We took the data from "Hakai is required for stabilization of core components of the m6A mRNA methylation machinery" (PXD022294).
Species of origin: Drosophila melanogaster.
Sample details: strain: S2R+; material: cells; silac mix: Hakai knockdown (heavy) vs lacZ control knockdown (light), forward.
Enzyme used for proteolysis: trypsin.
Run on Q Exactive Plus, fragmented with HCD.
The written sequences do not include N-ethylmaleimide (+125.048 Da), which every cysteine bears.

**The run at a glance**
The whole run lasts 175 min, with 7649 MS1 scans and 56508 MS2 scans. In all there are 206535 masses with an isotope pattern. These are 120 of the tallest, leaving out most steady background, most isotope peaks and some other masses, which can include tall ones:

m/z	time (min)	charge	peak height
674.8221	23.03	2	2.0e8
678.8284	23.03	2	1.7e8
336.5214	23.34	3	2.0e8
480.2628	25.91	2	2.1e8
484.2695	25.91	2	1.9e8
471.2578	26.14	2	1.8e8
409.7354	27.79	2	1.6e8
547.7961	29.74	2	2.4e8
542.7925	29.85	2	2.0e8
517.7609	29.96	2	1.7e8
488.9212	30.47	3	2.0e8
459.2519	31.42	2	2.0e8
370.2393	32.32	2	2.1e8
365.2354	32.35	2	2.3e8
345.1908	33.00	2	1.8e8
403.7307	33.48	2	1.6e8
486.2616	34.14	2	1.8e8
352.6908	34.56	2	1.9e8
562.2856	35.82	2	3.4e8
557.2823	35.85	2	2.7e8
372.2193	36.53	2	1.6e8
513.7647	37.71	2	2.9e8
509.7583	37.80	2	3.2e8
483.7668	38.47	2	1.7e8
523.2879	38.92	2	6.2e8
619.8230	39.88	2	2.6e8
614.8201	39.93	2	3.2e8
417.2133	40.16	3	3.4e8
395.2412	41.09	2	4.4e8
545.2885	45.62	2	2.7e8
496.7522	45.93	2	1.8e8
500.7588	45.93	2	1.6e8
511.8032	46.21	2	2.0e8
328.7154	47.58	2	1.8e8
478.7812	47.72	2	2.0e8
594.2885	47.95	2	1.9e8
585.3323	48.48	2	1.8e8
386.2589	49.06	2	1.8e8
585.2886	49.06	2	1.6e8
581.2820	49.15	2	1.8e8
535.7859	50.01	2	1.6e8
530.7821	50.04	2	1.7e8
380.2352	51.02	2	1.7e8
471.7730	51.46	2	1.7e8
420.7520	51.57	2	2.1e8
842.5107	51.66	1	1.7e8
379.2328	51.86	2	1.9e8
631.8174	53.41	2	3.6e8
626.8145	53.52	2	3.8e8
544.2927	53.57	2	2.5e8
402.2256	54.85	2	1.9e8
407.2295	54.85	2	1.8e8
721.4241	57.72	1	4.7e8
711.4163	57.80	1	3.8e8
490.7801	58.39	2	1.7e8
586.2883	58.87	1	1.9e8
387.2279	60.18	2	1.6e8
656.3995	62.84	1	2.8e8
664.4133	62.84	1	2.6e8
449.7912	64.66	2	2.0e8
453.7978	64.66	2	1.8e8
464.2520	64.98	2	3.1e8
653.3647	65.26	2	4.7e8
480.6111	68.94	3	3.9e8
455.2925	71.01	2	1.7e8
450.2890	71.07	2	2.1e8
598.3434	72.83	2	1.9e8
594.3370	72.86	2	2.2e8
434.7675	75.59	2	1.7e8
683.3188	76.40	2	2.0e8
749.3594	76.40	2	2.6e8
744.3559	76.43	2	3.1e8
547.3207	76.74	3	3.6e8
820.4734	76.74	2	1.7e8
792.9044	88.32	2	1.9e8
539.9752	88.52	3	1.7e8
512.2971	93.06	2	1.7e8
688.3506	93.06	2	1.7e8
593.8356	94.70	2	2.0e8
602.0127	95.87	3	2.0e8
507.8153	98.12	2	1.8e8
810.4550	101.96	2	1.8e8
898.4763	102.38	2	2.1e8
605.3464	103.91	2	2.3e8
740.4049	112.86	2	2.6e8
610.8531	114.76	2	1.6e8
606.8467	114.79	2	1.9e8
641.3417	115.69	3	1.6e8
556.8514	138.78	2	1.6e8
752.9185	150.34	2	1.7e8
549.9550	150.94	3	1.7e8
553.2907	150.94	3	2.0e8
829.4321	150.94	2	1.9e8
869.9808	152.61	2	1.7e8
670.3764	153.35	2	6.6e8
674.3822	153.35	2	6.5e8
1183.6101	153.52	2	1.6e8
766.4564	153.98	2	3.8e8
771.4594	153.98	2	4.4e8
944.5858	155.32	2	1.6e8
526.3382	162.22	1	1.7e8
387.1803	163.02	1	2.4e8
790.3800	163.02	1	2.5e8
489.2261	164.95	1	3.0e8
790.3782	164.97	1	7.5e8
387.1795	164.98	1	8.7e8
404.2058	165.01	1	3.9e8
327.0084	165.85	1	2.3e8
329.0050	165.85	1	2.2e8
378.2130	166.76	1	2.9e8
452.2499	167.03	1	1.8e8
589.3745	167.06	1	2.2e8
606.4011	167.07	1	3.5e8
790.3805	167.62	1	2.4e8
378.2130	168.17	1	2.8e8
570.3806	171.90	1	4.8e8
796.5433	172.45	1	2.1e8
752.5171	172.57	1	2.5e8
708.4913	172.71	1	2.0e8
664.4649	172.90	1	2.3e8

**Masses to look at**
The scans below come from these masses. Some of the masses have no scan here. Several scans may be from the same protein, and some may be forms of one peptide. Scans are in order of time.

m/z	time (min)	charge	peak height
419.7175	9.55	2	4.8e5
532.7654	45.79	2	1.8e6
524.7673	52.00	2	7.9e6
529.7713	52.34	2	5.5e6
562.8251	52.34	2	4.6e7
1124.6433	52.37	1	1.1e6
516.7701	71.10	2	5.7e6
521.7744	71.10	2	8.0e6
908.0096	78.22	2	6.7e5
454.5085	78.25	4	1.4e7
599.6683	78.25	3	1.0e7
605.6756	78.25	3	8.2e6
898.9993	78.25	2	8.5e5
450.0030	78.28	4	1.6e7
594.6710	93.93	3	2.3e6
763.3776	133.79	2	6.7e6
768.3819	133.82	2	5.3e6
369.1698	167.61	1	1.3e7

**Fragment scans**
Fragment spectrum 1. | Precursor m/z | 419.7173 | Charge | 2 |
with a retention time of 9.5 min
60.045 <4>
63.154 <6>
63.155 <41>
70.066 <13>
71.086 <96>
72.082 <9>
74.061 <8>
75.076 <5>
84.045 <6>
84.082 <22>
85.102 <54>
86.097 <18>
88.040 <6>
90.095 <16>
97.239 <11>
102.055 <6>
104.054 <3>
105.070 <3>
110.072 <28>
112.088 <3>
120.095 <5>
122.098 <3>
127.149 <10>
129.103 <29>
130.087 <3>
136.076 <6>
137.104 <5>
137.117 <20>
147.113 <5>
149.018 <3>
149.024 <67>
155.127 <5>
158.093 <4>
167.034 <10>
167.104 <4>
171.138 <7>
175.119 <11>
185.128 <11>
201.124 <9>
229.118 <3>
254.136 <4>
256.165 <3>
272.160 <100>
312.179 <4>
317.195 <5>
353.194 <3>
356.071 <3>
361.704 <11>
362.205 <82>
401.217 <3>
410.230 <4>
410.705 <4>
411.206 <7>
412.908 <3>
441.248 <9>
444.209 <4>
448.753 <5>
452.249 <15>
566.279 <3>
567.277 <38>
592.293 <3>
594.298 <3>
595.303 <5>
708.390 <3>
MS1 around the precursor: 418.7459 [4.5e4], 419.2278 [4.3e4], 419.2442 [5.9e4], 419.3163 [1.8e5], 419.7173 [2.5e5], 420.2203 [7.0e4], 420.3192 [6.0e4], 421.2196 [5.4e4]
Possible identities:
1) DLR[Label:13C(6)15N(4)]GDSR[Label:13C(6)15N(4)], 0.99
Annotation:
60.045 <4> <S immonium>
63.154 <6> <unassigned>
63.155 <41> <unassigned>
70.066 <13> <unassigned>
71.086 <96> <unassigned>
72.082 <9> <unassigned>
74.061 <8> <unassigned>
75.076 <5> <unassigned>
84.045 <6> <unassigned>
84.082 <22> <unassigned>
85.102 <54> <unassigned>
86.097 <18> <L/I immonium>
88.040 <6> <a1>
90.095 <16> <unassigned>
97.239 <11> <unassigned>
102.055 <6> <unassigned>
104.054 <3> <unassigned>
105.070 <3> <unassigned>
110.072 <28> <unassigned>
112.088 <3> <unassigned>
120.095 <5> <unassigned>
122.098 <3> <unassigned>
127.149 <10> <unassigned>
129.103 <29> <unassigned>
130.087 <3> <unassigned>
136.076 <6> <unassigned>
137.104 <5> <unassigned>
137.117 <20> <unassigned>
147.113 <5> <unassigned>
149.018 <3> <unassigned>
149.024 <67> <unassigned>
155.127 <5> <unassigned>
158.093 <4> <unassigned>
167.034 <10> <unassigned>
167.104 <4> <unassigned>
171.138 <7> <unassigned>
175.119 <11> <unassigned>
185.128 <11> <y1>
201.124 <9> <a2>
229.118 <3> <b2>
254.136 <4> <unassigned>
256.165 <3> <unassigned>
272.160 <100> <y2>
312.179 <4> <unassigned>
317.195 <5> <unassigned>
353.194 <3> <unassigned>
356.071 <3> <unassigned>
361.704 <11> <unassigned>
362.205 <82> <y6^2>
401.217 <3> <unassigned>
410.230 <4> <unassigned>
410.705 <4> <unassigned>
411.206 <7> <prec-17^2>
412.908 <3> <unassigned>
441.248 <9> <unassigned>
444.209 <4> <y4>
448.753 <5> <unassigned>
452.249 <15> <b4>
566.279 <3> <unassigned>
567.277 <38> <b5>
592.293 <3> <unassigned>
594.298 <3> <unassigned>
595.303 <5> <unassigned>
708.390 <3> <unassigned>

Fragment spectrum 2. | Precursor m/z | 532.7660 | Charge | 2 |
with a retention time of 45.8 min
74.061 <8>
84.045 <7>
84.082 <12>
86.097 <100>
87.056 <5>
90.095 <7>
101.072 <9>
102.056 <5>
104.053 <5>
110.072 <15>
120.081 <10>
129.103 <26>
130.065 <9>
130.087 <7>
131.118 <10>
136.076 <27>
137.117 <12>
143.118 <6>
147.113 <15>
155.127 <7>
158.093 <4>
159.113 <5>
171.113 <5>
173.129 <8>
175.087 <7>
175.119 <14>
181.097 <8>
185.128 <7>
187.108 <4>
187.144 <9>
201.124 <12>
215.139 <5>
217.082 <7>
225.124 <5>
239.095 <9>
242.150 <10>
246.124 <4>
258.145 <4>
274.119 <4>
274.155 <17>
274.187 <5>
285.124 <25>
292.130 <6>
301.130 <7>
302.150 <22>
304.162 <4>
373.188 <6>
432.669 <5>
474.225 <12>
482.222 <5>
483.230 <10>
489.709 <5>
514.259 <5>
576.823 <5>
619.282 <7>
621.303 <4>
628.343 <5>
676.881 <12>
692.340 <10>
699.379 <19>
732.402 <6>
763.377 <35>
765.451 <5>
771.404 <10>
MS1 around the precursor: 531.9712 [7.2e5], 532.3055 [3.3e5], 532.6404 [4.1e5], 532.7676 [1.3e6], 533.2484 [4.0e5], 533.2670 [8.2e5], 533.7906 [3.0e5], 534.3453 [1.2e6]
Possible identities:
1) VW[Oxidation]AAM[Oxidation]VAER, 0.90
Annotation:
74.061 <8> <unassigned>
84.045 <7> <E-18 immonium>
84.082 <12> <unassigned>
86.097 <100> <unassigned>
87.056 <5> <unassigned>
90.095 <7> <unassigned>
101.072 <9> <unassigned>
102.056 <5> <E immonium>
104.053 <5> <M immonium>
110.072 <15> <unassigned>
120.081 <10> <unassigned>
129.103 <26> <unassigned>
130.065 <9> <unassigned>
130.087 <7> <unassigned>
131.118 <10> <unassigned>
136.076 <27> <unassigned>
137.117 <12> <unassigned>
143.118 <6> <unassigned>
147.113 <15> <unassigned>
155.127 <7> <unassigned>
158.093 <4> <y1-17>
159.113 <5> <unassigned>
171.113 <5> <unassigned>
173.129 <8> <unassigned>
175.087 <7> <unassigned>
175.119 <14> <y1>
181.097 <8> <unassigned>
185.128 <7> <unassigned>
187.108 <4> <unassigned>
187.144 <9> <unassigned>
201.124 <12> <unassigned>
215.139 <5> <unassigned>
217.082 <7> <unassigned>
225.124 <5> <unassigned>
239.095 <9> <unassigned>
242.150 <10> <unassigned>
246.124 <4> <unassigned>
258.145 <4> <unassigned>
274.119 <4> <unassigned>
274.155 <17> <a2>
274.187 <5> <unassigned>
285.124 <25> <unassigned>
292.130 <6> <unassigned>
301.130 <7> <unassigned>
302.150 <22> <b2>
304.162 <4> <y2>
373.188 <6> <b3>
432.669 <5> <unassigned>
474.225 <12> <y8-18^2>
482.222 <5> <unassigned>
483.230 <10> <y8^2>
489.709 <5> <unassigned>
514.259 <5> <unassigned>
576.823 <5> <unassigned>
619.282 <7> <unassigned>
621.303 <4> <y5>
628.343 <5> <y6-64>
676.881 <12> <unassigned>
692.340 <10> <y6>
699.379 <19> <y7-64>
732.402 <6> <unassigned>
763.377 <35> <y7>
765.451 <5> <unassigned>
771.404 <10> <unassigned>

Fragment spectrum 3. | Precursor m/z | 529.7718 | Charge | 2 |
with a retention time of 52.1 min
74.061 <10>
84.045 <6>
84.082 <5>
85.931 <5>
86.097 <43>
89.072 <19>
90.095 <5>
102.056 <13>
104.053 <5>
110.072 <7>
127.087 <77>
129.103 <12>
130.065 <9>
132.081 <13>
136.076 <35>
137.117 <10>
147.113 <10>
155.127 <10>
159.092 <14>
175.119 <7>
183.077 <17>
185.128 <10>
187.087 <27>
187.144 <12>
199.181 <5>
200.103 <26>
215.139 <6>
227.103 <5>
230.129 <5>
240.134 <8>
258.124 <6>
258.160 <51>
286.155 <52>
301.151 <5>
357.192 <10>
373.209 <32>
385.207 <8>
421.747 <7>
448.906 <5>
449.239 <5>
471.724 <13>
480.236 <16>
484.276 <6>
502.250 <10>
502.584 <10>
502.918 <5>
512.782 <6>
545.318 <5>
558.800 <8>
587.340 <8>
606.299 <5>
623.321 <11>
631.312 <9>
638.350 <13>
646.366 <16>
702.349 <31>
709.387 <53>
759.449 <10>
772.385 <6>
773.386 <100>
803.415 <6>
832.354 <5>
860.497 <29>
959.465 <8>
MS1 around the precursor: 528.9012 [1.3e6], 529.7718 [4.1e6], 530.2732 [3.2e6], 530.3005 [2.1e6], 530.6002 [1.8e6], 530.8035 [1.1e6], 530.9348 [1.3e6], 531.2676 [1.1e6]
Possible identities:
1) VWAAM[Oxidation]VAER[Label:13C(6)15N(4)], 0.99
Annotation:
74.061 <10> <unassigned>
84.045 <6> <E-18 immonium>
84.082 <5> <unassigned>
85.931 <5> <unassigned>
86.097 <43> <unassigned>
89.072 <19> <unassigned>
90.095 <5> <unassigned>
102.056 <13> <E immonium>
104.053 <5> <M immonium>
110.072 <7> <unassigned>
127.087 <77> <unassigned>
129.103 <12> <unassigned>
130.065 <9> <unassigned>
132.081 <13> <unassigned>
136.076 <35> <unassigned>
137.117 <10> <unassigned>
147.113 <10> <unassigned>
155.127 <10> <unassigned>
159.092 <14> <W immonium>
175.119 <7> <unassigned>
183.077 <17> <unassigned>
185.128 <10> <y1>
187.087 <27> <unassigned>
187.144 <12> <unassigned>
199.181 <5> <unassigned>
200.103 <26> <unassigned>
215.139 <6> <unassigned>
227.103 <5> <unassigned>
230.129 <5> <unassigned>
240.134 <8> <unassigned>
258.124 <6> <unassigned>
258.160 <51> <a2>
286.155 <52> <b2>
301.151 <5> <unassigned>
357.192 <10> <b3>
373.209 <32> <unassigned>
385.207 <8> <y3>
421.747 <7> <unassigned>
448.906 <5> <unassigned>
449.239 <5> <unassigned>
471.724 <13> <y8-17^2>
480.236 <16> <y8^2>
484.276 <6> <y4>
502.250 <10> <unassigned>
502.584 <10> <unassigned>
502.918 <5> <unassigned>
512.782 <6> <unassigned>
545.318 <5> <unassigned>
558.800 <8> <unassigned>
587.340 <8> <unassigned>
606.299 <5> <unassigned>
623.321 <11> <unassigned>
631.312 <9> <y5>
638.350 <13> <y6-64>
646.366 <16> <unassigned>
702.349 <31> <y6>
709.387 <53> <y7-64>
759.449 <10> <unassigned>
772.385 <6> <unassigned>
773.386 <100> <y7>
803.415 <6> <unassigned>
832.354 <5> <unassigned>
860.497 <29> <unassigned>
959.465 <8> <y8>

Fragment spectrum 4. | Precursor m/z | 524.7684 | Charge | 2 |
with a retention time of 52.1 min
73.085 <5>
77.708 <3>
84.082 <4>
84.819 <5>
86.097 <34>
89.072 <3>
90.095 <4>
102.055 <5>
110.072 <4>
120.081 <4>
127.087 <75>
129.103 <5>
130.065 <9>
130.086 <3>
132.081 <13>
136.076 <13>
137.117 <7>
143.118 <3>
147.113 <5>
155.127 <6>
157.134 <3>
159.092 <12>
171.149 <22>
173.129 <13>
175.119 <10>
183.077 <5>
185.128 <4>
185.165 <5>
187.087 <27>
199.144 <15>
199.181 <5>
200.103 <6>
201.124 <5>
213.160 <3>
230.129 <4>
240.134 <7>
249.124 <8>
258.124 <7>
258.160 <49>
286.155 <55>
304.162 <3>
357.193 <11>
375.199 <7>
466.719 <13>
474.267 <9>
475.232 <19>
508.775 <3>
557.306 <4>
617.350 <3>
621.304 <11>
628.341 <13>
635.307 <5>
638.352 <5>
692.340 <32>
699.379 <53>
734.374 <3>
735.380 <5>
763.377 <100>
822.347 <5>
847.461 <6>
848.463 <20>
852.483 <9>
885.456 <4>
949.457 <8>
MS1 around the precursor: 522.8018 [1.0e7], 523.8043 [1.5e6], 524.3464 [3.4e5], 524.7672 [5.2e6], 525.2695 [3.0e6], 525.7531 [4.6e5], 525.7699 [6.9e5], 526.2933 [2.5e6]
Compared with scan 2, the neutral mass is about 16.00 Da lighter. Shared peaks include that scan's y1, y2, y5, y6 and y7. Moved by the same mass, divided by the ion's charge: that scan's b2 to 286.155, b3 to 357.193, y8^2 to 475.232.
Possible identities:
1) VWAAM[Oxidation]VAER, 0.99
Annotation:
73.085 <5> <unassigned>
77.708 <3> <unassigned>
84.082 <4> <unassigned>
84.819 <5> <unassigned>
86.097 <34> <unassigned>
89.072 <3> <unassigned>
90.095 <4> <unassigned>
102.055 <5> <E immonium>
110.072 <4> <unassigned>
120.081 <4> <unassigned>
127.087 <75> <unassigned>
129.103 <5> <unassigned>
130.065 <9> <unassigned>
130.086 <3> <unassigned>
132.081 <13> <unassigned>
136.076 <13> <unassigned>
137.117 <7> <unassigned>
143.118 <3> <unassigned>
147.113 <5> <unassigned>
155.127 <6> <unassigned>
157.134 <3> <unassigned>
159.092 <12> <W immonium>
171.149 <22> <unassigned>
173.129 <13> <unassigned>
175.119 <10> <y1>
183.077 <5> <unassigned>
185.128 <4> <unassigned>
185.165 <5> <unassigned>
187.087 <27> <unassigned>
199.144 <15> <unassigned>
199.181 <5> <unassigned>
200.103 <6> <unassigned>
201.124 <5> <unassigned>
213.160 <3> <unassigned>
230.129 <4> <internal-WA-28>
240.134 <7> <unassigned>
249.124 <8> <unassigned>
258.124 <7> <internal-WA>
258.160 <49> <a2>
286.155 <55> <b2>
304.162 <3> <y2>
357.193 <11> <b3>
375.199 <7> <y3>
466.719 <13> <y8-17^2>
474.267 <9> <y4>
475.232 <19> <y8^2>
508.775 <3> <unassigned>
557.306 <4> <y5-64>
617.350 <3> <unassigned>
621.304 <11> <y5>
628.341 <13> <y6-64>
635.307 <5> <unassigned>
638.352 <5> <unassigned>
692.340 <32> <y6>
699.379 <53> <y7-64>
734.374 <3> <unassigned>
735.380 <5> <unassigned>
763.377 <100> <y7>
822.347 <5> <unassigned>
847.461 <6> <unassigned>
848.463 <20> <unassigned>
852.483 <9> <unassigned>
885.456 <4> <y8-64>
949.457 <8> <y8>

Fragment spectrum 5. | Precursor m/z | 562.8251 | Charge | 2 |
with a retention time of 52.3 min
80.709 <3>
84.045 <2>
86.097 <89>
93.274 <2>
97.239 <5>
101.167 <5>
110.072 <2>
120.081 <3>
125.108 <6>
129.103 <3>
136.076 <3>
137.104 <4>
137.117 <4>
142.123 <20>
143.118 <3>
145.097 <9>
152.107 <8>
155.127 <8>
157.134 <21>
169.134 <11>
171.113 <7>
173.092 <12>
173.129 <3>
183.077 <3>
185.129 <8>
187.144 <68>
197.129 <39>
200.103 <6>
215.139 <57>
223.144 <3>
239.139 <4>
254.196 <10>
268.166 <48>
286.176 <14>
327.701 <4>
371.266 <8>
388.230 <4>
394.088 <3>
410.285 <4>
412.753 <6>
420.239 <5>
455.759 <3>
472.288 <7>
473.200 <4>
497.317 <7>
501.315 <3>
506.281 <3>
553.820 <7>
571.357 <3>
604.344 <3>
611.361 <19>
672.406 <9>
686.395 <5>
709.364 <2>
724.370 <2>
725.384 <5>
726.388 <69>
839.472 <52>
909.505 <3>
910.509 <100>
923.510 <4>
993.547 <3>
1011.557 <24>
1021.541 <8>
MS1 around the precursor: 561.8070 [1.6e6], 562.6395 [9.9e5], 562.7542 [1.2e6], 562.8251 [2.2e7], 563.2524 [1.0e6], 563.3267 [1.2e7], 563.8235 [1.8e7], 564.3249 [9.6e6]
Possible identities:
1) LTAIDNSGVVK[Label:13C(6)15N(2)], 0.99
Annotation:
80.709 <3> <unassigned>
84.045 <2> <unassigned>
86.097 <89> <L/I immonium>
93.274 <2> <unassigned>
97.239 <5> <unassigned>
101.167 <5> <unassigned>
110.072 <2> <unassigned>
120.081 <3> <unassigned>
125.108 <6> <unassigned>
129.103 <3> <unassigned>
136.076 <3> <unassigned>
137.104 <4> <unassigned>
137.117 <4> <y1-18>
142.123 <20> <unassigned>
143.118 <3> <unassigned>
145.097 <9> <internal-TA-28>
152.107 <8> <unassigned>
155.127 <8> <y1>
157.134 <21> <internal-AI-28>
169.134 <11> <unassigned>
171.113 <7> <unassigned>
173.092 <12> <internal-TA>
173.129 <3> <unassigned>
183.077 <3> <unassigned>
185.129 <8> <internal-AI>
187.144 <68> <a2>
197.129 <39> <b2-18>
200.103 <6> <unassigned>
215.139 <57> <b2>
223.144 <3> <unassigned>
239.139 <4> <unassigned>
254.196 <10> <y2>
268.166 <48> <b3-18>
286.176 <14> <b3>
327.701 <4> <unassigned>
371.266 <8> <unassigned>
388.230 <4> <unassigned>
394.088 <3> <unassigned>
410.285 <4> <y4>
412.753 <6> <unassigned>
420.239 <5> <y8^2>
455.759 <3> <y9^2>
472.288 <7> <unassigned>
473.200 <4> <unassigned>
497.317 <7> <y5>
501.315 <3> <unassigned>
506.281 <3> <y10^2>
553.820 <7> <prec-18^2>
571.357 <3> <unassigned>
604.344 <3> <unassigned>
611.361 <19> <y6>
672.406 <9> <unassigned>
686.395 <5> <unassigned>
709.364 <2> <y7-17>
724.370 <2> <unassigned>
725.384 <5> <unassigned>
726.388 <69> <y7>
839.472 <52> <y8>
909.505 <3> <unassigned>
910.509 <100> <y9>
923.510 <4> <unassigned>
993.547 <3> <y10-18>
1011.557 <24> <y10>
1021.541 <8> <unassigned>

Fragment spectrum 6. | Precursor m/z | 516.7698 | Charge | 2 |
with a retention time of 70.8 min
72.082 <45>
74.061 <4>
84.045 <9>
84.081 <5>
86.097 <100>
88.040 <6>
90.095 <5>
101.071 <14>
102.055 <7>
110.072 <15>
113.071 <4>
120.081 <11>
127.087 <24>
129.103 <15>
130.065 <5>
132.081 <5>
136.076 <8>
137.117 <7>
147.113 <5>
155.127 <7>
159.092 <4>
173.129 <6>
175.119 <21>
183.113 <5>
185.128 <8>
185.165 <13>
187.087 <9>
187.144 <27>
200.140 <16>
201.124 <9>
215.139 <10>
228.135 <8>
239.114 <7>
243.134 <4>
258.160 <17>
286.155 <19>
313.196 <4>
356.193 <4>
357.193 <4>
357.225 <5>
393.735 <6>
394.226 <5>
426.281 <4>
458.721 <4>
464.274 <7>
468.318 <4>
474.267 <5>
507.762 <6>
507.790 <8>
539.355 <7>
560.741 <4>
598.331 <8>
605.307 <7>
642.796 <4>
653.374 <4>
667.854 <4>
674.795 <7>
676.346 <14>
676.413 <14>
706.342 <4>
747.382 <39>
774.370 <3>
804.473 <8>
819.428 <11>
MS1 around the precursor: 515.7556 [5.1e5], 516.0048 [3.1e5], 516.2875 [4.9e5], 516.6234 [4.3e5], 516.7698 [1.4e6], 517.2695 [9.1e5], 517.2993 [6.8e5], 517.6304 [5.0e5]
Relative to scan 4, the neutral mass is about 16.00 Da lighter. Recurring here: scan 4's b2, b3, y1 and y4. Moved by the same mass: scan 4's y5 to 605.307, y6 to 676.346, y7 to 747.382.
Possible identities:
1) VWAAMVAER, 0.99
Annotation:
72.082 <45> <V immonium>
74.061 <4> <unassigned>
84.045 <9> <E-18 immonium>
84.081 <5> <unassigned>
86.097 <100> <unassigned>
88.040 <6> <unassigned>
90.095 <5> <unassigned>
101.071 <14> <unassigned>
102.055 <7> <E immonium>
110.072 <15> <unassigned>
113.071 <4> <unassigned>
120.081 <11> <unassigned>
127.087 <24> <unassigned>
129.103 <15> <unassigned>
130.065 <5> <unassigned>
132.081 <5> <unassigned>
136.076 <8> <unassigned>
137.117 <7> <unassigned>
147.113 <5> <unassigned>
155.127 <7> <unassigned>
159.092 <4> <W immonium>
173.129 <6> <unassigned>
175.119 <21> <y1>
183.113 <5> <unassigned>
185.128 <8> <unassigned>
185.165 <13> <unassigned>
187.087 <9> <unassigned>
187.144 <27> <unassigned>
200.140 <16> <unassigned>
201.124 <9> <unassigned>
215.139 <10> <unassigned>
228.135 <8> <unassigned>
239.114 <7> <unassigned>
243.134 <4> <unassigned>
258.160 <17> <a2>
286.155 <19> <b2>
313.196 <4> <unassigned>
356.193 <4> <unassigned>
357.193 <4> <b3>
357.225 <5> <unassigned>
393.735 <6> <unassigned>
394.226 <5> <unassigned>
426.281 <4> <unassigned>
458.721 <4> <y8-17^2>
464.274 <7> <unassigned>
468.318 <4> <unassigned>
474.267 <5> <y4>
507.762 <6> <prec-18^2>
507.790 <8> <unassigned>
539.355 <7> <unassigned>
560.741 <4> <unassigned>
598.331 <8> <unassigned>
605.307 <7> <y5>
642.796 <4> <unassigned>
653.374 <4> <unassigned>
667.854 <4> <unassigned>
674.795 <7> <unassigned>
676.346 <14> <y6>
676.413 <14> <unassigned>
706.342 <4> <unassigned>
747.382 <39> <y7>
774.370 <3> <unassigned>
804.473 <8> <unassigned>
819.428 <11> <unassigned>

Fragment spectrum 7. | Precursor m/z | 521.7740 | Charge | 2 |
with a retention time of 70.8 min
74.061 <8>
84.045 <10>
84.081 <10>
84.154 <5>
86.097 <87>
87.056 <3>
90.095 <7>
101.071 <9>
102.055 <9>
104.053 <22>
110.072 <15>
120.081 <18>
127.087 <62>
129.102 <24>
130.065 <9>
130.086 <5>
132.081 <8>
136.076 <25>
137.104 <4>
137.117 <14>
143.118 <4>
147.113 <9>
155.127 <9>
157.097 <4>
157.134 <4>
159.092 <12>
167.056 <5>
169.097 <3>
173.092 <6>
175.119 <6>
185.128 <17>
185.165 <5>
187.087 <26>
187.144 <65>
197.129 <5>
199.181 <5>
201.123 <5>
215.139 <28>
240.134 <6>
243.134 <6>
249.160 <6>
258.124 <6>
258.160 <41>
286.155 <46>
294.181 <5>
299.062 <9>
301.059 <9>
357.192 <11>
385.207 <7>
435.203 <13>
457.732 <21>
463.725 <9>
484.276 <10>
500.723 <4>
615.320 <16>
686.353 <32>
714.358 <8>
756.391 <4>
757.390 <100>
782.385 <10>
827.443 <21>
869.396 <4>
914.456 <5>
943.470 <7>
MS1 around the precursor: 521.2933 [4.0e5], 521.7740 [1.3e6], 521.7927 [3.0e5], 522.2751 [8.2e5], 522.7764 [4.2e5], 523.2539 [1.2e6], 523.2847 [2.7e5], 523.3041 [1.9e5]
Against scan 6, this peptide measures about 10.01 Da heavier. Shared peaks include that scan's b2 and b3. Shifted by that mass: that scan's y1 to 185.128, y4 to 484.276, y5 to 615.320, y6 to 686.353, y7 to 757.390.
Possible identities:
1) VWAAMVAER[Label:13C(6)15N(4)], 0.99
Annotation:
74.061 <8> <unassigned>
84.045 <10> <E-18 immonium>
84.081 <10> <unassigned>
84.154 <5> <unassigned>
86.097 <87> <unassigned>
87.056 <3> <unassigned>
90.095 <7> <unassigned>
101.071 <9> <unassigned>
102.055 <9> <E immonium>
104.053 <22> <M immonium>
110.072 <15> <unassigned>
120.081 <18> <unassigned>
127.087 <62> <unassigned>
129.102 <24> <unassigned>
130.065 <9> <unassigned>
130.086 <5> <unassigned>
132.081 <8> <unassigned>
136.076 <25> <unassigned>
137.104 <4> <unassigned>
137.117 <14> <unassigned>
143.118 <4> <unassigned>
147.113 <9> <unassigned>
155.127 <9> <unassigned>
157.097 <4> <unassigned>
157.134 <4> <unassigned>
159.092 <12> <W immonium>
167.056 <5> <unassigned>
169.097 <3> <unassigned>
173.092 <6> <unassigned>
175.119 <6> <unassigned>
185.128 <17> <y1>
185.165 <5> <unassigned>
187.087 <26> <unassigned>
187.144 <65> <unassigned>
197.129 <5> <unassigned>
199.181 <5> <unassigned>
201.123 <5> <unassigned>
215.139 <28> <unassigned>
240.134 <6> <unassigned>
243.134 <6> <unassigned>
249.160 <6> <unassigned>
258.124 <6> <unassigned>
258.160 <41> <a2>
286.155 <46> <b2>
294.181 <5> <unassigned>
299.062 <9> <unassigned>
301.059 <9> <unassigned>
357.192 <11> <b3>
385.207 <7> <y3>
435.203 <13> <unassigned>
457.732 <21> <unassigned>
463.725 <9> <y8-17^2>
484.276 <10> <y4>
500.723 <4> <unassigned>
615.320 <16> <y5>
686.353 <32> <y6>
714.358 <8> <unassigned>
756.391 <4> <unassigned>
757.390 <100> <y7>
782.385 <10> <unassigned>
827.443 <21> <unassigned>
869.396 <4> <unassigned>
914.456 <5> <unassigned>
943.470 <7> <y8>

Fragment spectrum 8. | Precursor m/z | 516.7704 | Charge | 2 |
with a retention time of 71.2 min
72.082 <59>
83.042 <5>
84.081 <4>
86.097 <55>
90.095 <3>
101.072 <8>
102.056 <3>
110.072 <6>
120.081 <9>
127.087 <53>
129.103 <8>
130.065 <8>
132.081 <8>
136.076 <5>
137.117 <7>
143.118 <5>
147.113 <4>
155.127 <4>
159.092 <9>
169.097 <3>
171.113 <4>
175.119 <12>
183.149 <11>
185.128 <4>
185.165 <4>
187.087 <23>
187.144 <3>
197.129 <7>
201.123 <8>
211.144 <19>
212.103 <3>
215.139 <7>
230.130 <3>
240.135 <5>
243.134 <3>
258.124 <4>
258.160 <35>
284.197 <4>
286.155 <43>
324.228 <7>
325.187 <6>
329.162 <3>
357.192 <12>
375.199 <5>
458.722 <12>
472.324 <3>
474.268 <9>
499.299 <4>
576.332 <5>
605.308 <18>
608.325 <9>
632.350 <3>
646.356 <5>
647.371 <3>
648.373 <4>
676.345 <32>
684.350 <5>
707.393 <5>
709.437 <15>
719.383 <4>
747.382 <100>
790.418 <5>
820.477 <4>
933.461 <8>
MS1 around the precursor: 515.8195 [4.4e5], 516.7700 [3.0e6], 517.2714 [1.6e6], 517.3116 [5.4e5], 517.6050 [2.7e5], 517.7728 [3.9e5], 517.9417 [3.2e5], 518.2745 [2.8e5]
The same precursor as scan 6 and at about the same time. Recurring here: scan 6's b2, b3, y1, y4, y5, y6 and y7.
Possible identities:
1) VWAAMVAER, 0.99
Annotation:
72.082 <59> <V immonium>
83.042 <5> <unassigned>
84.081 <4> <unassigned>
86.097 <55> <unassigned>
90.095 <3> <unassigned>
101.072 <8> <unassigned>
102.056 <3> <E immonium>
110.072 <6> <unassigned>
120.081 <9> <unassigned>
127.087 <53> <unassigned>
129.103 <8> <unassigned>
130.065 <8> <unassigned>
132.081 <8> <unassigned>
136.076 <5> <unassigned>
137.117 <7> <unassigned>
143.118 <5> <internal-VA-28>
147.113 <4> <unassigned>
155.127 <4> <unassigned>
159.092 <9> <W immonium>
169.097 <3> <unassigned>
171.113 <4> <internal-VA>
175.119 <12> <y1>
183.149 <11> <unassigned>
185.128 <4> <unassigned>
185.165 <4> <unassigned>
187.087 <23> <unassigned>
187.144 <3> <unassigned>
197.129 <7> <unassigned>
201.123 <8> <unassigned>
211.144 <19> <unassigned>
212.103 <3> <unassigned>
215.139 <7> <unassigned>
230.130 <3> <internal-WA-28>
240.135 <5> <unassigned>
243.134 <3> <unassigned>
258.124 <4> <internal-WA>
258.160 <35> <a2>
284.197 <4> <unassigned>
286.155 <43> <b2>
324.228 <7> <unassigned>
325.187 <6> <unassigned>
329.162 <3> <internal-WAA>
357.192 <12> <b3>
375.199 <5> <y3>
458.722 <12> <y8-17^2>
472.324 <3> <unassigned>
474.268 <9> <y4>
499.299 <4> <unassigned>
576.332 <5> <unassigned>
605.308 <18> <y5>
608.325 <9> <unassigned>
632.350 <3> <unassigned>
646.356 <5> <unassigned>
647.371 <3> <unassigned>
648.373 <4> <unassigned>
676.345 <32> <y6>
684.350 <5> <unassigned>
707.393 <5> <unassigned>
709.437 <15> <unassigned>
719.383 <4> <unassigned>
747.382 <100> <y7>
790.418 <5> <unassigned>
820.477 <4> <unassigned>
933.461 <8> <y8>

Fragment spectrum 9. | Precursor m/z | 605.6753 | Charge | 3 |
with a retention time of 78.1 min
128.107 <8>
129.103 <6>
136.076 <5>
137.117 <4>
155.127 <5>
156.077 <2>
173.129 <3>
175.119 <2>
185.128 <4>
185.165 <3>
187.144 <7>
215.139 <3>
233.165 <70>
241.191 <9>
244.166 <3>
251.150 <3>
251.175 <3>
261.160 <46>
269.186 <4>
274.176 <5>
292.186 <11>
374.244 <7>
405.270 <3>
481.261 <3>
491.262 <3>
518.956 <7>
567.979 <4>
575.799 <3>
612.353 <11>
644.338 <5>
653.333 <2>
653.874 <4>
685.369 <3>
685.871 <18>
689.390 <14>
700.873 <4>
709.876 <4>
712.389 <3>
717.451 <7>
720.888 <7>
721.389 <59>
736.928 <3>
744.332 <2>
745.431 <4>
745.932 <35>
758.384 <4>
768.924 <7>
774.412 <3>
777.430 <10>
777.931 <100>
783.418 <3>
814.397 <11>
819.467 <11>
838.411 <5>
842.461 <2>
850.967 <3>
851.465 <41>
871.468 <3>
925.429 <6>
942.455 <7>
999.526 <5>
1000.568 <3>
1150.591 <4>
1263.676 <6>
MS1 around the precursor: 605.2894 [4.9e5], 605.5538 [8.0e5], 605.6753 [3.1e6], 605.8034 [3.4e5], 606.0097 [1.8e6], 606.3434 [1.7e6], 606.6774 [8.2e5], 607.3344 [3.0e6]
Possible identities:
1) IFLAM[Oxidation]GR[Label:13C(6)15N(4)]PADIAQLHK[Label:13C(6)15N(2)], 0.99
Annotation:
128.107 <8> <unassigned>
129.103 <6> <unassigned>
136.076 <5> <unassigned>
137.117 <4> <y1-18>
155.127 <5> <y1>
156.077 <2> <unassigned>
173.129 <3> <unassigned>
175.119 <2> <unassigned>
185.128 <4> <internal-LA>
185.165 <3> <unassigned>
187.144 <7> <unassigned>
215.139 <3> <unassigned>
233.165 <70> <a2>
241.191 <9> <unassigned>
244.166 <3> <unassigned>
251.150 <3> <internal-LH>
251.175 <3> <unassigned>
261.160 <46> <b2>
269.186 <4> <unassigned>
274.176 <5> <y2-18>
292.186 <11> <y2>
374.244 <7> <b3>
405.270 <3> <y3>
481.261 <3> <y13^3>
491.262 <3> <unassigned>
518.956 <7> <y14^3>
567.979 <4> <y15^3>
575.799 <3> <unassigned>
612.353 <11> <y11^2>
644.338 <5> <unassigned>
653.333 <2> <unassigned>
653.874 <4> <y12-64^2>
685.369 <3> <unassigned>
685.871 <18> <y12^2>
689.390 <14> <y13-64^2>
700.873 <4> <unassigned>
709.876 <4> <unassigned>
712.389 <3> <y13-18^2>
717.451 <7> <y6>
720.888 <7> <unassigned>
721.389 <59> <y13^2>
736.928 <3> <unassigned>
744.332 <2> <unassigned>
745.431 <4> <unassigned>
745.932 <35> <y14-64^2>
758.384 <4> <unassigned>
768.924 <7> <y14-18^2>
774.412 <3> <unassigned>
777.430 <10> <unassigned>
777.931 <100> <y14^2>
783.418 <3> <unassigned>
814.397 <11> <unassigned>
819.467 <11> <y15-64^2>
838.411 <5> <unassigned>
842.461 <2> <y15-18^2>
850.967 <3> <unassigned>
851.465 <41> <y15^2>
871.468 <3> <unassigned>
925.429 <6> <unassigned>
942.455 <7> <unassigned>
999.526 <5> <unassigned>
1000.568 <3> <y9>
1150.591 <4> <unassigned>
1263.676 <6> <unassigned>

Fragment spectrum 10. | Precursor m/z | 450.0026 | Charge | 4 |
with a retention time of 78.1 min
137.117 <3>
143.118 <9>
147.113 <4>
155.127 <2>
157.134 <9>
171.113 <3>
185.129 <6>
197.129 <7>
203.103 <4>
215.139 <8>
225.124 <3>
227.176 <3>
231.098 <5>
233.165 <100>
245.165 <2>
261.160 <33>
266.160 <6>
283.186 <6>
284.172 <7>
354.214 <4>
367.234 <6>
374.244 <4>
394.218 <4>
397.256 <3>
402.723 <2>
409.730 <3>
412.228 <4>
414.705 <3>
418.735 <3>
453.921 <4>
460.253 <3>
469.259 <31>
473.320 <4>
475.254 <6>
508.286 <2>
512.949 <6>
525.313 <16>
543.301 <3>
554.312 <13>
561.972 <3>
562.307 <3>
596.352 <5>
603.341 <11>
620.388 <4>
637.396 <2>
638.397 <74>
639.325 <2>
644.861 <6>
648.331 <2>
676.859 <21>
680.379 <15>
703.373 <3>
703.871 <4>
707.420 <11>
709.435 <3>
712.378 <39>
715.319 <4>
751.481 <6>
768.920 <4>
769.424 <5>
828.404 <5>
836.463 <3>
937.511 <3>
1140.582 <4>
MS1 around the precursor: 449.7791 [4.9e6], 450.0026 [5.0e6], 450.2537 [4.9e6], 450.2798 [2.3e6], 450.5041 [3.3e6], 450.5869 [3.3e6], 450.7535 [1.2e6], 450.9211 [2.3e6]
Compared with scan 9, the neutral mass is about 18.02 Da lighter. Recurring here: that scan's b2 and b3. Shifted by that mass, divided by the ion's charge: that scan's y11^2 to 603.341, y12^2 to 676.859, y13^2 to 712.378, y13^3 to 475.254, y14^2 to 768.920.
Possible identities:
1) IFLAM[Oxidation]GRPADIAQLHK, 0.99
Annotation:
137.117 <3> <unassigned>
143.118 <9> <unassigned>
147.113 <4> <y1>
155.127 <2> <unassigned>
157.134 <9> <internal-LA-28>
171.113 <3> <unassigned>
185.129 <6> <internal-LA>
197.129 <7> <unassigned>
203.103 <4> <unassigned>
215.139 <8> <unassigned>
225.124 <3> <unassigned>
227.176 <3> <unassigned>
231.098 <5> <unassigned>
233.165 <100> <a2>
245.165 <2> <unassigned>
261.160 <33> <b2>
266.160 <6> <y2-18>
283.186 <6> <unassigned>
284.172 <7> <y2>
354.214 <4> <unassigned>
367.234 <6> <unassigned>
374.244 <4> <b3>
394.218 <4> <b7-18^2>
397.256 <3> <y3>
402.723 <2> <unassigned>
409.730 <3> <unassigned>
412.228 <4> <unassigned>
414.705 <3> <unassigned>
418.735 <3> <unassigned>
453.921 <4> <unassigned>
460.253 <3> <unassigned>
469.259 <31> <unassigned>
473.320 <4> <unassigned>
475.254 <6> <y13^3>
508.286 <2> <y4-17>
512.949 <6> <y14^3>
525.313 <16> <y4>
543.301 <3> <unassigned>
554.312 <13> <unassigned>
561.972 <3> <y15^3>
562.307 <3> <y15^3 13C>
596.352 <5> <y5>
603.341 <11> <y11^2>
620.388 <4> <unassigned>
637.396 <2> <unassigned>
638.397 <74> <unassigned>
639.325 <2> <unassigned>
644.861 <6> <y12-64^2>
648.331 <2> <unassigned>
676.859 <21> <y12^2>
680.379 <15> <y13-64^2>
703.373 <3> <y13-18^2>
703.871 <4> <y13-17^2>
707.420 <11> <unassigned>
709.435 <3> <y6>
712.378 <39> <y13^2>
715.319 <4> <unassigned>
751.481 <6> <unassigned>
768.920 <4> <y14^2>
769.424 <5> <y14^2 13C>
828.404 <5> <unassigned>
836.463 <3> <unassigned>
937.511 <3> <unassigned>
1140.582 <4> <unassigned>
Probable co-eluting peptide: ELGITESFAVKR, charge 3, m/z 450.59; its peaks: y4 at 473.320, y5 at 620.388, y6 at 707.420, y7 at 836.463, y8 at 937.511

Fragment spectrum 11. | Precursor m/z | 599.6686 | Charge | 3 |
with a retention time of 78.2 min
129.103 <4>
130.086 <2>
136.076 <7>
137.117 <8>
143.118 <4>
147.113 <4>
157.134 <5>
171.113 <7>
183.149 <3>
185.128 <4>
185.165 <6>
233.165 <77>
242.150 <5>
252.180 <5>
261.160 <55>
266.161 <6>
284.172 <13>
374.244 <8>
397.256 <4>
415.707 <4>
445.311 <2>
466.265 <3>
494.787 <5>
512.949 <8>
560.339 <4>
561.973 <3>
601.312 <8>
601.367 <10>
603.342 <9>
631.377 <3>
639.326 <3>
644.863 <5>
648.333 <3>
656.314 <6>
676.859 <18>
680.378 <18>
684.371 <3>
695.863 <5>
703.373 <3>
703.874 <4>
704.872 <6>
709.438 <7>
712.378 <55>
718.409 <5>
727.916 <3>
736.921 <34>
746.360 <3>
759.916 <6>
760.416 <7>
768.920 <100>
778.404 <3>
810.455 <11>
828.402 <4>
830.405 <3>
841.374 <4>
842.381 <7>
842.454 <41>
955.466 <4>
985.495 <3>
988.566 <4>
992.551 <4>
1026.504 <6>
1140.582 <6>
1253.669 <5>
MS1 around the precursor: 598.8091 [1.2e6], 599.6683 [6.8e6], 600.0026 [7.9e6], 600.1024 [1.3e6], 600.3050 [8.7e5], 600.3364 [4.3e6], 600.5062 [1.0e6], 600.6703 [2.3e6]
The same neutral mass as scan 10, in a different charge state and at about the same time. The peaks in common include scan 10's y3, y6, y11^2, y12^2, y13^2, y14^2, y14^3 and y15^3.
Possible identities:
1) IFLAM[Oxidation]GRPADIAQLHK, 0.99
Annotation:
129.103 <4> <y1-18>
130.086 <2> <y1-17>
136.076 <7> <unassigned>
137.117 <8> <unassigned>
143.118 <4> <unassigned>
147.113 <4> <y1>
157.134 <5> <internal-LA-28>
171.113 <7> <unassigned>
183.149 <3> <unassigned>
185.128 <4> <internal-LA>
185.165 <6> <unassigned>
233.165 <77> <a2>
242.150 <5> <internal-QL>
252.180 <5> <unassigned>
261.160 <55> <b2>
266.161 <6> <y2-18>
284.172 <13> <y2>
374.244 <8> <b3>
397.256 <4> <y3>
415.707 <4> <unassigned>
445.311 <2> <unassigned>
466.265 <3> <unassigned>
494.787 <5> <unassigned>
512.949 <8> <y14^3>
560.339 <4> <unassigned>
561.973 <3> <y15^3>
601.312 <8> <unassigned>
601.367 <10> <unassigned>
603.342 <9> <y11^2>
631.377 <3> <unassigned>
639.326 <3> <unassigned>
644.863 <5> <y12-64^2>
648.333 <3> <unassigned>
656.314 <6> <unassigned>
676.859 <18> <y12^2>
680.378 <18> <y13-64^2>
684.371 <3> <unassigned>
695.863 <5> <unassigned>
703.373 <3> <y13-18^2>
703.874 <4> <y13-18^2 13C>
704.872 <6> <unassigned>
709.438 <7> <y6>
712.378 <55> <y13^2>
718.409 <5> <unassigned>
727.916 <3> <unassigned>
736.921 <34> <y14-64^2>
746.360 <3> <unassigned>
759.916 <6> <y14-18^2>
760.416 <7> <y14-18^2 13C>
768.920 <100> <y14^2>
778.404 <3> <unassigned>
810.455 <11> <y15-64^2>
828.402 <4> <unassigned>
830.405 <3> <unassigned>
841.374 <4> <unassigned>
842.381 <7> <unassigned>
842.454 <41> <y15^2>
955.466 <4> <unassigned>
985.495 <3> <unassigned>
988.566 <4> <unassigned>
992.551 <4> <y9>
1026.504 <6> <unassigned>
1140.582 <6> <unassigned>
1253.669 <5> <unassigned>

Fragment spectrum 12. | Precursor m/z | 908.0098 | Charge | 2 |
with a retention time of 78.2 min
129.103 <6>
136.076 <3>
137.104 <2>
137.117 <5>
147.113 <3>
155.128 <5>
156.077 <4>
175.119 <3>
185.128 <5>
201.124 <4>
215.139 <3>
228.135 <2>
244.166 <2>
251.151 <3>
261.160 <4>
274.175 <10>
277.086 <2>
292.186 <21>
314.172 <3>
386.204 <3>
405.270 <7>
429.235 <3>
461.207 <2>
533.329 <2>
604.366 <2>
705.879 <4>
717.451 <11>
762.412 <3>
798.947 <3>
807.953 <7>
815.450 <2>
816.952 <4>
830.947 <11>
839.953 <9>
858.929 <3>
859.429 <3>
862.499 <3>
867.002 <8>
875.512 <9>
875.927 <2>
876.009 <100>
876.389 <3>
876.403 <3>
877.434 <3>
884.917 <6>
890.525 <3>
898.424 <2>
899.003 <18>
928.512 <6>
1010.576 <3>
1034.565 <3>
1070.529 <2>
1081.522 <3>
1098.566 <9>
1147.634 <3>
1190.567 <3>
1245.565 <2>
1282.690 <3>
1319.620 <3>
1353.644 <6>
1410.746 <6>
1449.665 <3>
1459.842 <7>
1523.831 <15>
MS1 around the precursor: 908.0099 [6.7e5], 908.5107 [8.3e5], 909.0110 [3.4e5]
The same neutral mass as scan 9, at another charge and at about the same time. Shared peaks include that scan's b2, y1, y2, y3 and y6.
Possible identities:
1) IFLAM[Oxidation]GR[Label:13C(6)15N(4)]PADIAQLHK[Label:13C(6)15N(2)], 0.99
Annotation:
129.103 <6> <unassigned>
136.076 <3> <unassigned>
137.104 <2> <unassigned>
137.117 <5> <y1-18>
147.113 <3> <unassigned>
155.128 <5> <y1>
156.077 <4> <unassigned>
175.119 <3> <unassigned>
185.128 <5> <unassigned>
201.124 <4> <unassigned>
215.139 <3> <unassigned>
228.135 <2> <unassigned>
244.166 <2> <unassigned>
251.151 <3> <unassigned>
261.160 <4> <b2>
274.175 <10> <y2-18>
277.086 <2> <unassigned>
292.186 <21> <y2>
314.172 <3> <unassigned>
386.204 <3> <unassigned>
405.270 <7> <y3>
429.235 <3> <unassigned>
461.207 <2> <unassigned>
533.329 <2> <y4>
604.366 <2> <y5>
705.879 <4> <b13^2>
717.451 <11> <y6>
762.412 <3> <b14^2>
798.947 <3> <unassigned>
807.953 <7> <unassigned>
815.450 <2> <b7>
816.952 <4> <unassigned>
830.947 <11> <b15^2>
839.953 <9> <unassigned>
858.929 <3> <unassigned>
859.429 <3> <unassigned>
862.499 <3> <unassigned>
867.002 <8> <unassigned>
875.512 <9> <unassigned>
875.927 <2> <unassigned>
876.009 <100> <prec-64^2>
876.389 <3> <unassigned>
876.403 <3> <unassigned>
877.434 <3> <unassigned>
884.917 <6> <unassigned>
890.525 <3> <unassigned>
898.424 <2> <unassigned>
899.003 <18> <prec-18^2>
928.512 <6> <unassigned>
1010.576 <3> <unassigned>
1034.565 <3> <b10-64>
1070.529 <2> <unassigned>
1081.522 <3> <unassigned>
1098.566 <9> <b10>
1147.634 <3> <unassigned>
1190.567 <3> <unassigned>
1245.565 <2> <unassigned>
1282.690 <3> <b12>
1319.620 <3> <unassigned>
1353.644 <6> <unassigned>
1410.746 <6> <b13>
1449.665 <3> <unassigned>
1459.842 <7> <unassigned>
1523.831 <15> <b14>

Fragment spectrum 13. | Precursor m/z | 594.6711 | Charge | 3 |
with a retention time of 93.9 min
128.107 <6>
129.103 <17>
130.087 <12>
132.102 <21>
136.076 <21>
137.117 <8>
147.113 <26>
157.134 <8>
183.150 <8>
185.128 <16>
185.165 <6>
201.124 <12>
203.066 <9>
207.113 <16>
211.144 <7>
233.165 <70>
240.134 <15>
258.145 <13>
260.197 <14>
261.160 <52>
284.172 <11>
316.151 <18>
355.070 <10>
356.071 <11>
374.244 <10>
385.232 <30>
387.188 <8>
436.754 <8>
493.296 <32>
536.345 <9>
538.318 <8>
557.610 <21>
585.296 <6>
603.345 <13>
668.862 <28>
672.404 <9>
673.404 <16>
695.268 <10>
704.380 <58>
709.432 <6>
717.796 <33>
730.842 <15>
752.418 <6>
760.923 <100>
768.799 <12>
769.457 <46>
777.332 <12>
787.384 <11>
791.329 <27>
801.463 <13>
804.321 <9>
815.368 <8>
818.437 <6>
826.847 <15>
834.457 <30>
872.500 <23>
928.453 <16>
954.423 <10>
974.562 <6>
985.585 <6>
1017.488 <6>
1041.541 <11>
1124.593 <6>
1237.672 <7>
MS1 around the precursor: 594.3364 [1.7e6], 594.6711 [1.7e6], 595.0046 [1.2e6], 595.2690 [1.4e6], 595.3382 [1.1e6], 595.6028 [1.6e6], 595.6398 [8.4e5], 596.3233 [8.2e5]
Possible identities:
1) IFLAMGRPADIAQLHK picked at isotope +1, 0.99
Annotation:
128.107 <6> <unassigned>
129.103 <17> <y1-18>
130.087 <12> <y1-17>
132.102 <21> <unassigned>
136.076 <21> <unassigned>
137.117 <8> <unassigned>
147.113 <26> <y1>
157.134 <8> <unassigned>
183.150 <8> <unassigned>
185.128 <16> <unassigned>
185.165 <6> <unassigned>
201.124 <12> <unassigned>
203.066 <9> <unassigned>
207.113 <16> <unassigned>
211.144 <7> <unassigned>
233.165 <70> <a2>
240.134 <15> <unassigned>
258.145 <13> <unassigned>
260.197 <14> <unassigned>
261.160 <52> <b2>
284.172 <11> <y2>
316.151 <18> <unassigned>
355.070 <10> <unassigned>
356.071 <11> <unassigned>
374.244 <10> <b3>
385.232 <30> <unassigned>
387.188 <8> <unassigned>
436.754 <8> <unassigned>
493.296 <32> <unassigned>
536.345 <9> <unassigned>
538.318 <8> <unassigned>
557.610 <21> <unassigned>
585.296 <6> <unassigned>
603.345 <13> <y11^2>
668.862 <28> <y12^2>
672.404 <9> <unassigned>
673.404 <16> <unassigned>
695.268 <10> <unassigned>
704.380 <58> <y13^2>
709.432 <6> <y6>
717.796 <33> <unassigned>
730.842 <15> <unassigned>
752.418 <6> <unassigned>
760.923 <100> <y14^2>
768.799 <12> <unassigned>
769.457 <46> <unassigned>
777.332 <12> <unassigned>
787.384 <11> <unassigned>
791.329 <27> <unassigned>
801.463 <13> <unassigned>
804.321 <9> <unassigned>
815.368 <8> <unassigned>
818.437 <6> <unassigned>
826.847 <15> <unassigned>
834.457 <30> <y15^2>
872.500 <23> <unassigned>
928.453 <16> <unassigned>
954.423 <10> <unassigned>
974.562 <6> <unassigned>
985.585 <6> <unassigned>
1017.488 <6> <unassigned>
1041.541 <11> <unassigned>
1124.593 <6> <unassigned>
1237.672 <7> <unassigned>

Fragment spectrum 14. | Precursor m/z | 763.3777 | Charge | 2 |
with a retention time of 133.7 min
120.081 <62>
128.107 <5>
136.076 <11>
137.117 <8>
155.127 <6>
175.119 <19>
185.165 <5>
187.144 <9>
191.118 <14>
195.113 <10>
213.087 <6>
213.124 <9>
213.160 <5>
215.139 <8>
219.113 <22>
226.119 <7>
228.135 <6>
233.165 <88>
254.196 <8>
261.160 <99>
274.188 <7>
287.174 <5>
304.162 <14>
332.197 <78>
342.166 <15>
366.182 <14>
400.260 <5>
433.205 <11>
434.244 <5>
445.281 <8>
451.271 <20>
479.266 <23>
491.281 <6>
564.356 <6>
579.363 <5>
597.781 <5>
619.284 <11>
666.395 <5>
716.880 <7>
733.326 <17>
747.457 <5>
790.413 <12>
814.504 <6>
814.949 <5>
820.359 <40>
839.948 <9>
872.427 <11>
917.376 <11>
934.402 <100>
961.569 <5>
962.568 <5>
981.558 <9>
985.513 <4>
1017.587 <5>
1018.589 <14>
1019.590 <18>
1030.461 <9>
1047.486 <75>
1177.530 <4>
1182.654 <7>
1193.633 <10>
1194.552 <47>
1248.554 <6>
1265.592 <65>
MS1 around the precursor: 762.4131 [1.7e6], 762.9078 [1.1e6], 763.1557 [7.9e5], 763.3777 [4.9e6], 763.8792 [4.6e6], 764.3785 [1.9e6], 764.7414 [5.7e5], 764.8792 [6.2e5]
Possible identities:
1) LFAFLNSNWEER, 0.99
Annotation:
120.081 <62> <F immonium>
128.107 <5> <unassigned>
136.076 <11> <unassigned>
137.117 <8> <unassigned>
155.127 <6> <unassigned>
175.119 <19> <y1>
185.165 <5> <unassigned>
187.144 <9> <unassigned>
191.118 <14> <internal-FA-28>
195.113 <10> <unassigned>
213.087 <6> <unassigned>
213.124 <9> <unassigned>
213.160 <5> <unassigned>
215.139 <8> <unassigned>
219.113 <22> <internal-FA>
226.119 <7> <unassigned>
228.135 <6> <internal-LN>
233.165 <88> <a2>
254.196 <8> <unassigned>
261.160 <99> <b2>
274.188 <7> <unassigned>
287.174 <5> <unassigned>
304.162 <14> <y2>
332.197 <78> <b3>
342.166 <15> <unassigned>
366.182 <14> <internal-FAF>
400.260 <5> <unassigned>
433.205 <11> <y3>
434.244 <5> <unassigned>
445.281 <8> <unassigned>
451.271 <20> <a4>
479.266 <23> <b4>
491.281 <6> <unassigned>
564.356 <6> <unassigned>
579.363 <5> <unassigned>
597.781 <5> <y9^2>
619.284 <11> <y4>
666.395 <5> <unassigned>
716.880 <7> <unassigned>
733.326 <17> <y5>
747.457 <5> <unassigned>
790.413 <12> <unassigned>
814.504 <6> <unassigned>
814.949 <5> <unassigned>
820.359 <40> <y6>
839.948 <9> <unassigned>
872.427 <11> <unassigned>
917.376 <11> <y7-17>
934.402 <100> <y7>
961.569 <5> <unassigned>
962.568 <5> <unassigned>
981.558 <9> <unassigned>
985.513 <4> <unassigned>
1017.587 <5> <unassigned>
1018.589 <14> <unassigned>
1019.590 <18> <unassigned>
1030.461 <9> <y8-17>
1047.486 <75> <y8>
1177.530 <4> <y9-17>
1182.654 <7> <unassigned>
1193.633 <10> <unassigned>
1194.552 <47> <y9>
1248.554 <6> <unassigned>
1265.592 <65> <y10>

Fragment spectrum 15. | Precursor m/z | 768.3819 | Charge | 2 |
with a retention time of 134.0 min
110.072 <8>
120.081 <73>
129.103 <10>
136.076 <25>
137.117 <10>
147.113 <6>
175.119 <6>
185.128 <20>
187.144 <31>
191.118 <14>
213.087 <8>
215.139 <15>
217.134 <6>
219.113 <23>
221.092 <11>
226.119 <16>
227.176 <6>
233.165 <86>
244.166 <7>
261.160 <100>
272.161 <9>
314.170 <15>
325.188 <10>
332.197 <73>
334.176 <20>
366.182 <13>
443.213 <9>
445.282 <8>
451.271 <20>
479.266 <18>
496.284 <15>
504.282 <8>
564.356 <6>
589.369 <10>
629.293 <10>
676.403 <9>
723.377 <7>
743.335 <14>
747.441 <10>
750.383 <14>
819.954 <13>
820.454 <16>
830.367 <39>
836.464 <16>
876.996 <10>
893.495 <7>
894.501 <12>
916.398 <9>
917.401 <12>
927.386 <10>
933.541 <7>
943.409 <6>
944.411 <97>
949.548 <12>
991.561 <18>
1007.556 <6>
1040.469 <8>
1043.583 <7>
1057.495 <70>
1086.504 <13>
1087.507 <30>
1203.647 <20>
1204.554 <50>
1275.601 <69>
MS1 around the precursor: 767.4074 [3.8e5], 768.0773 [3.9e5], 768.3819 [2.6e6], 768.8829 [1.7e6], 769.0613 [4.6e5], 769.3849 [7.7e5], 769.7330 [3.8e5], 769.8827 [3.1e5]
Relative to scan 14, this peptide measures about 10.01 Da heavier. The peaks in common include that scan's b2, b3 and b4. Shifted by that mass: scan 14's y1 to 185.128, y2 to 314.170, y3 to 443.213, y4 to 629.293, y5 to 743.335.
Possible identities:
1) LFAFLNSNWEER[Label:13C(6)15N(4)], 0.99
Annotation:
110.072 <8> <unassigned>
120.081 <73> <F immonium>
129.103 <10> <unassigned>
136.076 <25> <unassigned>
137.117 <10> <unassigned>
147.113 <6> <unassigned>
175.119 <6> <unassigned>
185.128 <20> <y1>
187.144 <31> <unassigned>
191.118 <14> <internal-FA-28>
213.087 <8> <unassigned>
215.139 <15> <unassigned>
217.134 <6> <unassigned>
219.113 <23> <internal-FA>
221.092 <11> <unassigned>
226.119 <16> <unassigned>
227.176 <6> <unassigned>
233.165 <86> <a2>
244.166 <7> <unassigned>
261.160 <100> <b2>
272.161 <9> <unassigned>
314.170 <15> <y2>
325.188 <10> <unassigned>
332.197 <73> <b3>
334.176 <20> <unassigned>
366.182 <13> <internal-FAF>
443.213 <9> <y3>
445.282 <8> <unassigned>
451.271 <20> <a4>
479.266 <18> <b4>
496.284 <15> <unassigned>
504.282 <8> <unassigned>
564.356 <6> <unassigned>
589.369 <10> <unassigned>
629.293 <10> <y4>
676.403 <9> <unassigned>
723.377 <7> <unassigned>
743.335 <14> <y5>
747.441 <10> <unassigned>
750.383 <14> <unassigned>
819.954 <13> <unassigned>
820.454 <16> <unassigned>
830.367 <39> <y6>
836.464 <16> <unassigned>
876.996 <10> <unassigned>
893.495 <7> <unassigned>
894.501 <12> <unassigned>
916.398 <9> <unassigned>
917.401 <12> <unassigned>
927.386 <10> <y7-17>
933.541 <7> <unassigned>
943.409 <6> <unassigned>
944.411 <97> <y7>
949.548 <12> <unassigned>
991.561 <18> <unassigned>
1007.556 <6> <unassigned>
1040.469 <8> <y8-17>
1043.583 <7> <unassigned>
1057.495 <70> <y8>
1086.504 <13> <unassigned>
1087.507 <30> <unassigned>
1203.647 <20> <unassigned>
1204.554 <50> <y9>
1275.601 <69> <y10>

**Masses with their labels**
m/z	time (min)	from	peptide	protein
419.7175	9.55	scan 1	DLR[Label:13C(6)15N(4)]GDSR[Label:13C(6)15N(4)]	RanBP3
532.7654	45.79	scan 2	VW[Oxidation]AAM[Oxidation]VAER	RanBP3
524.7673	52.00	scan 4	VWAAM[Oxidation]VAER	RanBP3
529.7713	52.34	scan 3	VWAAM[Oxidation]VAER[Label:13C(6)15N(4)]	RanBP3
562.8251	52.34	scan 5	LTAIDNSGVVK[Label:13C(6)15N(2)]	RanBP3
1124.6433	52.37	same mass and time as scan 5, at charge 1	LTAIDNSGVVK[Label:13C(6)15N(2)]	RanBP3
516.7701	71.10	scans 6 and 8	VWAAMVAER	RanBP3
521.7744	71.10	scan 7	VWAAMVAER[Label:13C(6)15N(4)]	RanBP3
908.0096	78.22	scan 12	IFLAM[Oxidation]GR[Label:13C(6)15N(4)]PADIAQLHK[Label:13C(6)15N(2)]	RanBP3
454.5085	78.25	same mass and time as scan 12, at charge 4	IFLAM[Oxidation]GR[Label:13C(6)15N(4)]PADIAQLHK[Label:13C(6)15N(2)]	RanBP3
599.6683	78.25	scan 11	IFLAM[Oxidation]GRPADIAQLHK	RanBP3
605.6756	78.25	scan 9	IFLAM[Oxidation]GR[Label:13C(6)15N(4)]PADIAQLHK[Label:13C(6)15N(2)]	RanBP3
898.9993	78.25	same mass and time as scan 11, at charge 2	IFLAM[Oxidation]GRPADIAQLHK	RanBP3
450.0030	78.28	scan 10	IFLAM[Oxidation]GRPADIAQLHK	RanBP3
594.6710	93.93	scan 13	IFLAMGRPADIAQLHK picked at isotope +1	RanBP3
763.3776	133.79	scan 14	LFAFLNSNWEER	RanBP3
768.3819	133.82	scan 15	LFAFLNSNWEER[Label:13C(6)15N(4)]	RanBP3
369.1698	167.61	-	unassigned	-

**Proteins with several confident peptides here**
- Scans 1, 2, 3, 4, 5, 6, 7, 8, 9, 10, 11, 12, 13, 14 and 15: 5 peptides of LD02979p (RanBP3, Q9VCI7). These scans cover residues 258-269, 281-287, 304-312 and 320-346 of its 449 residues.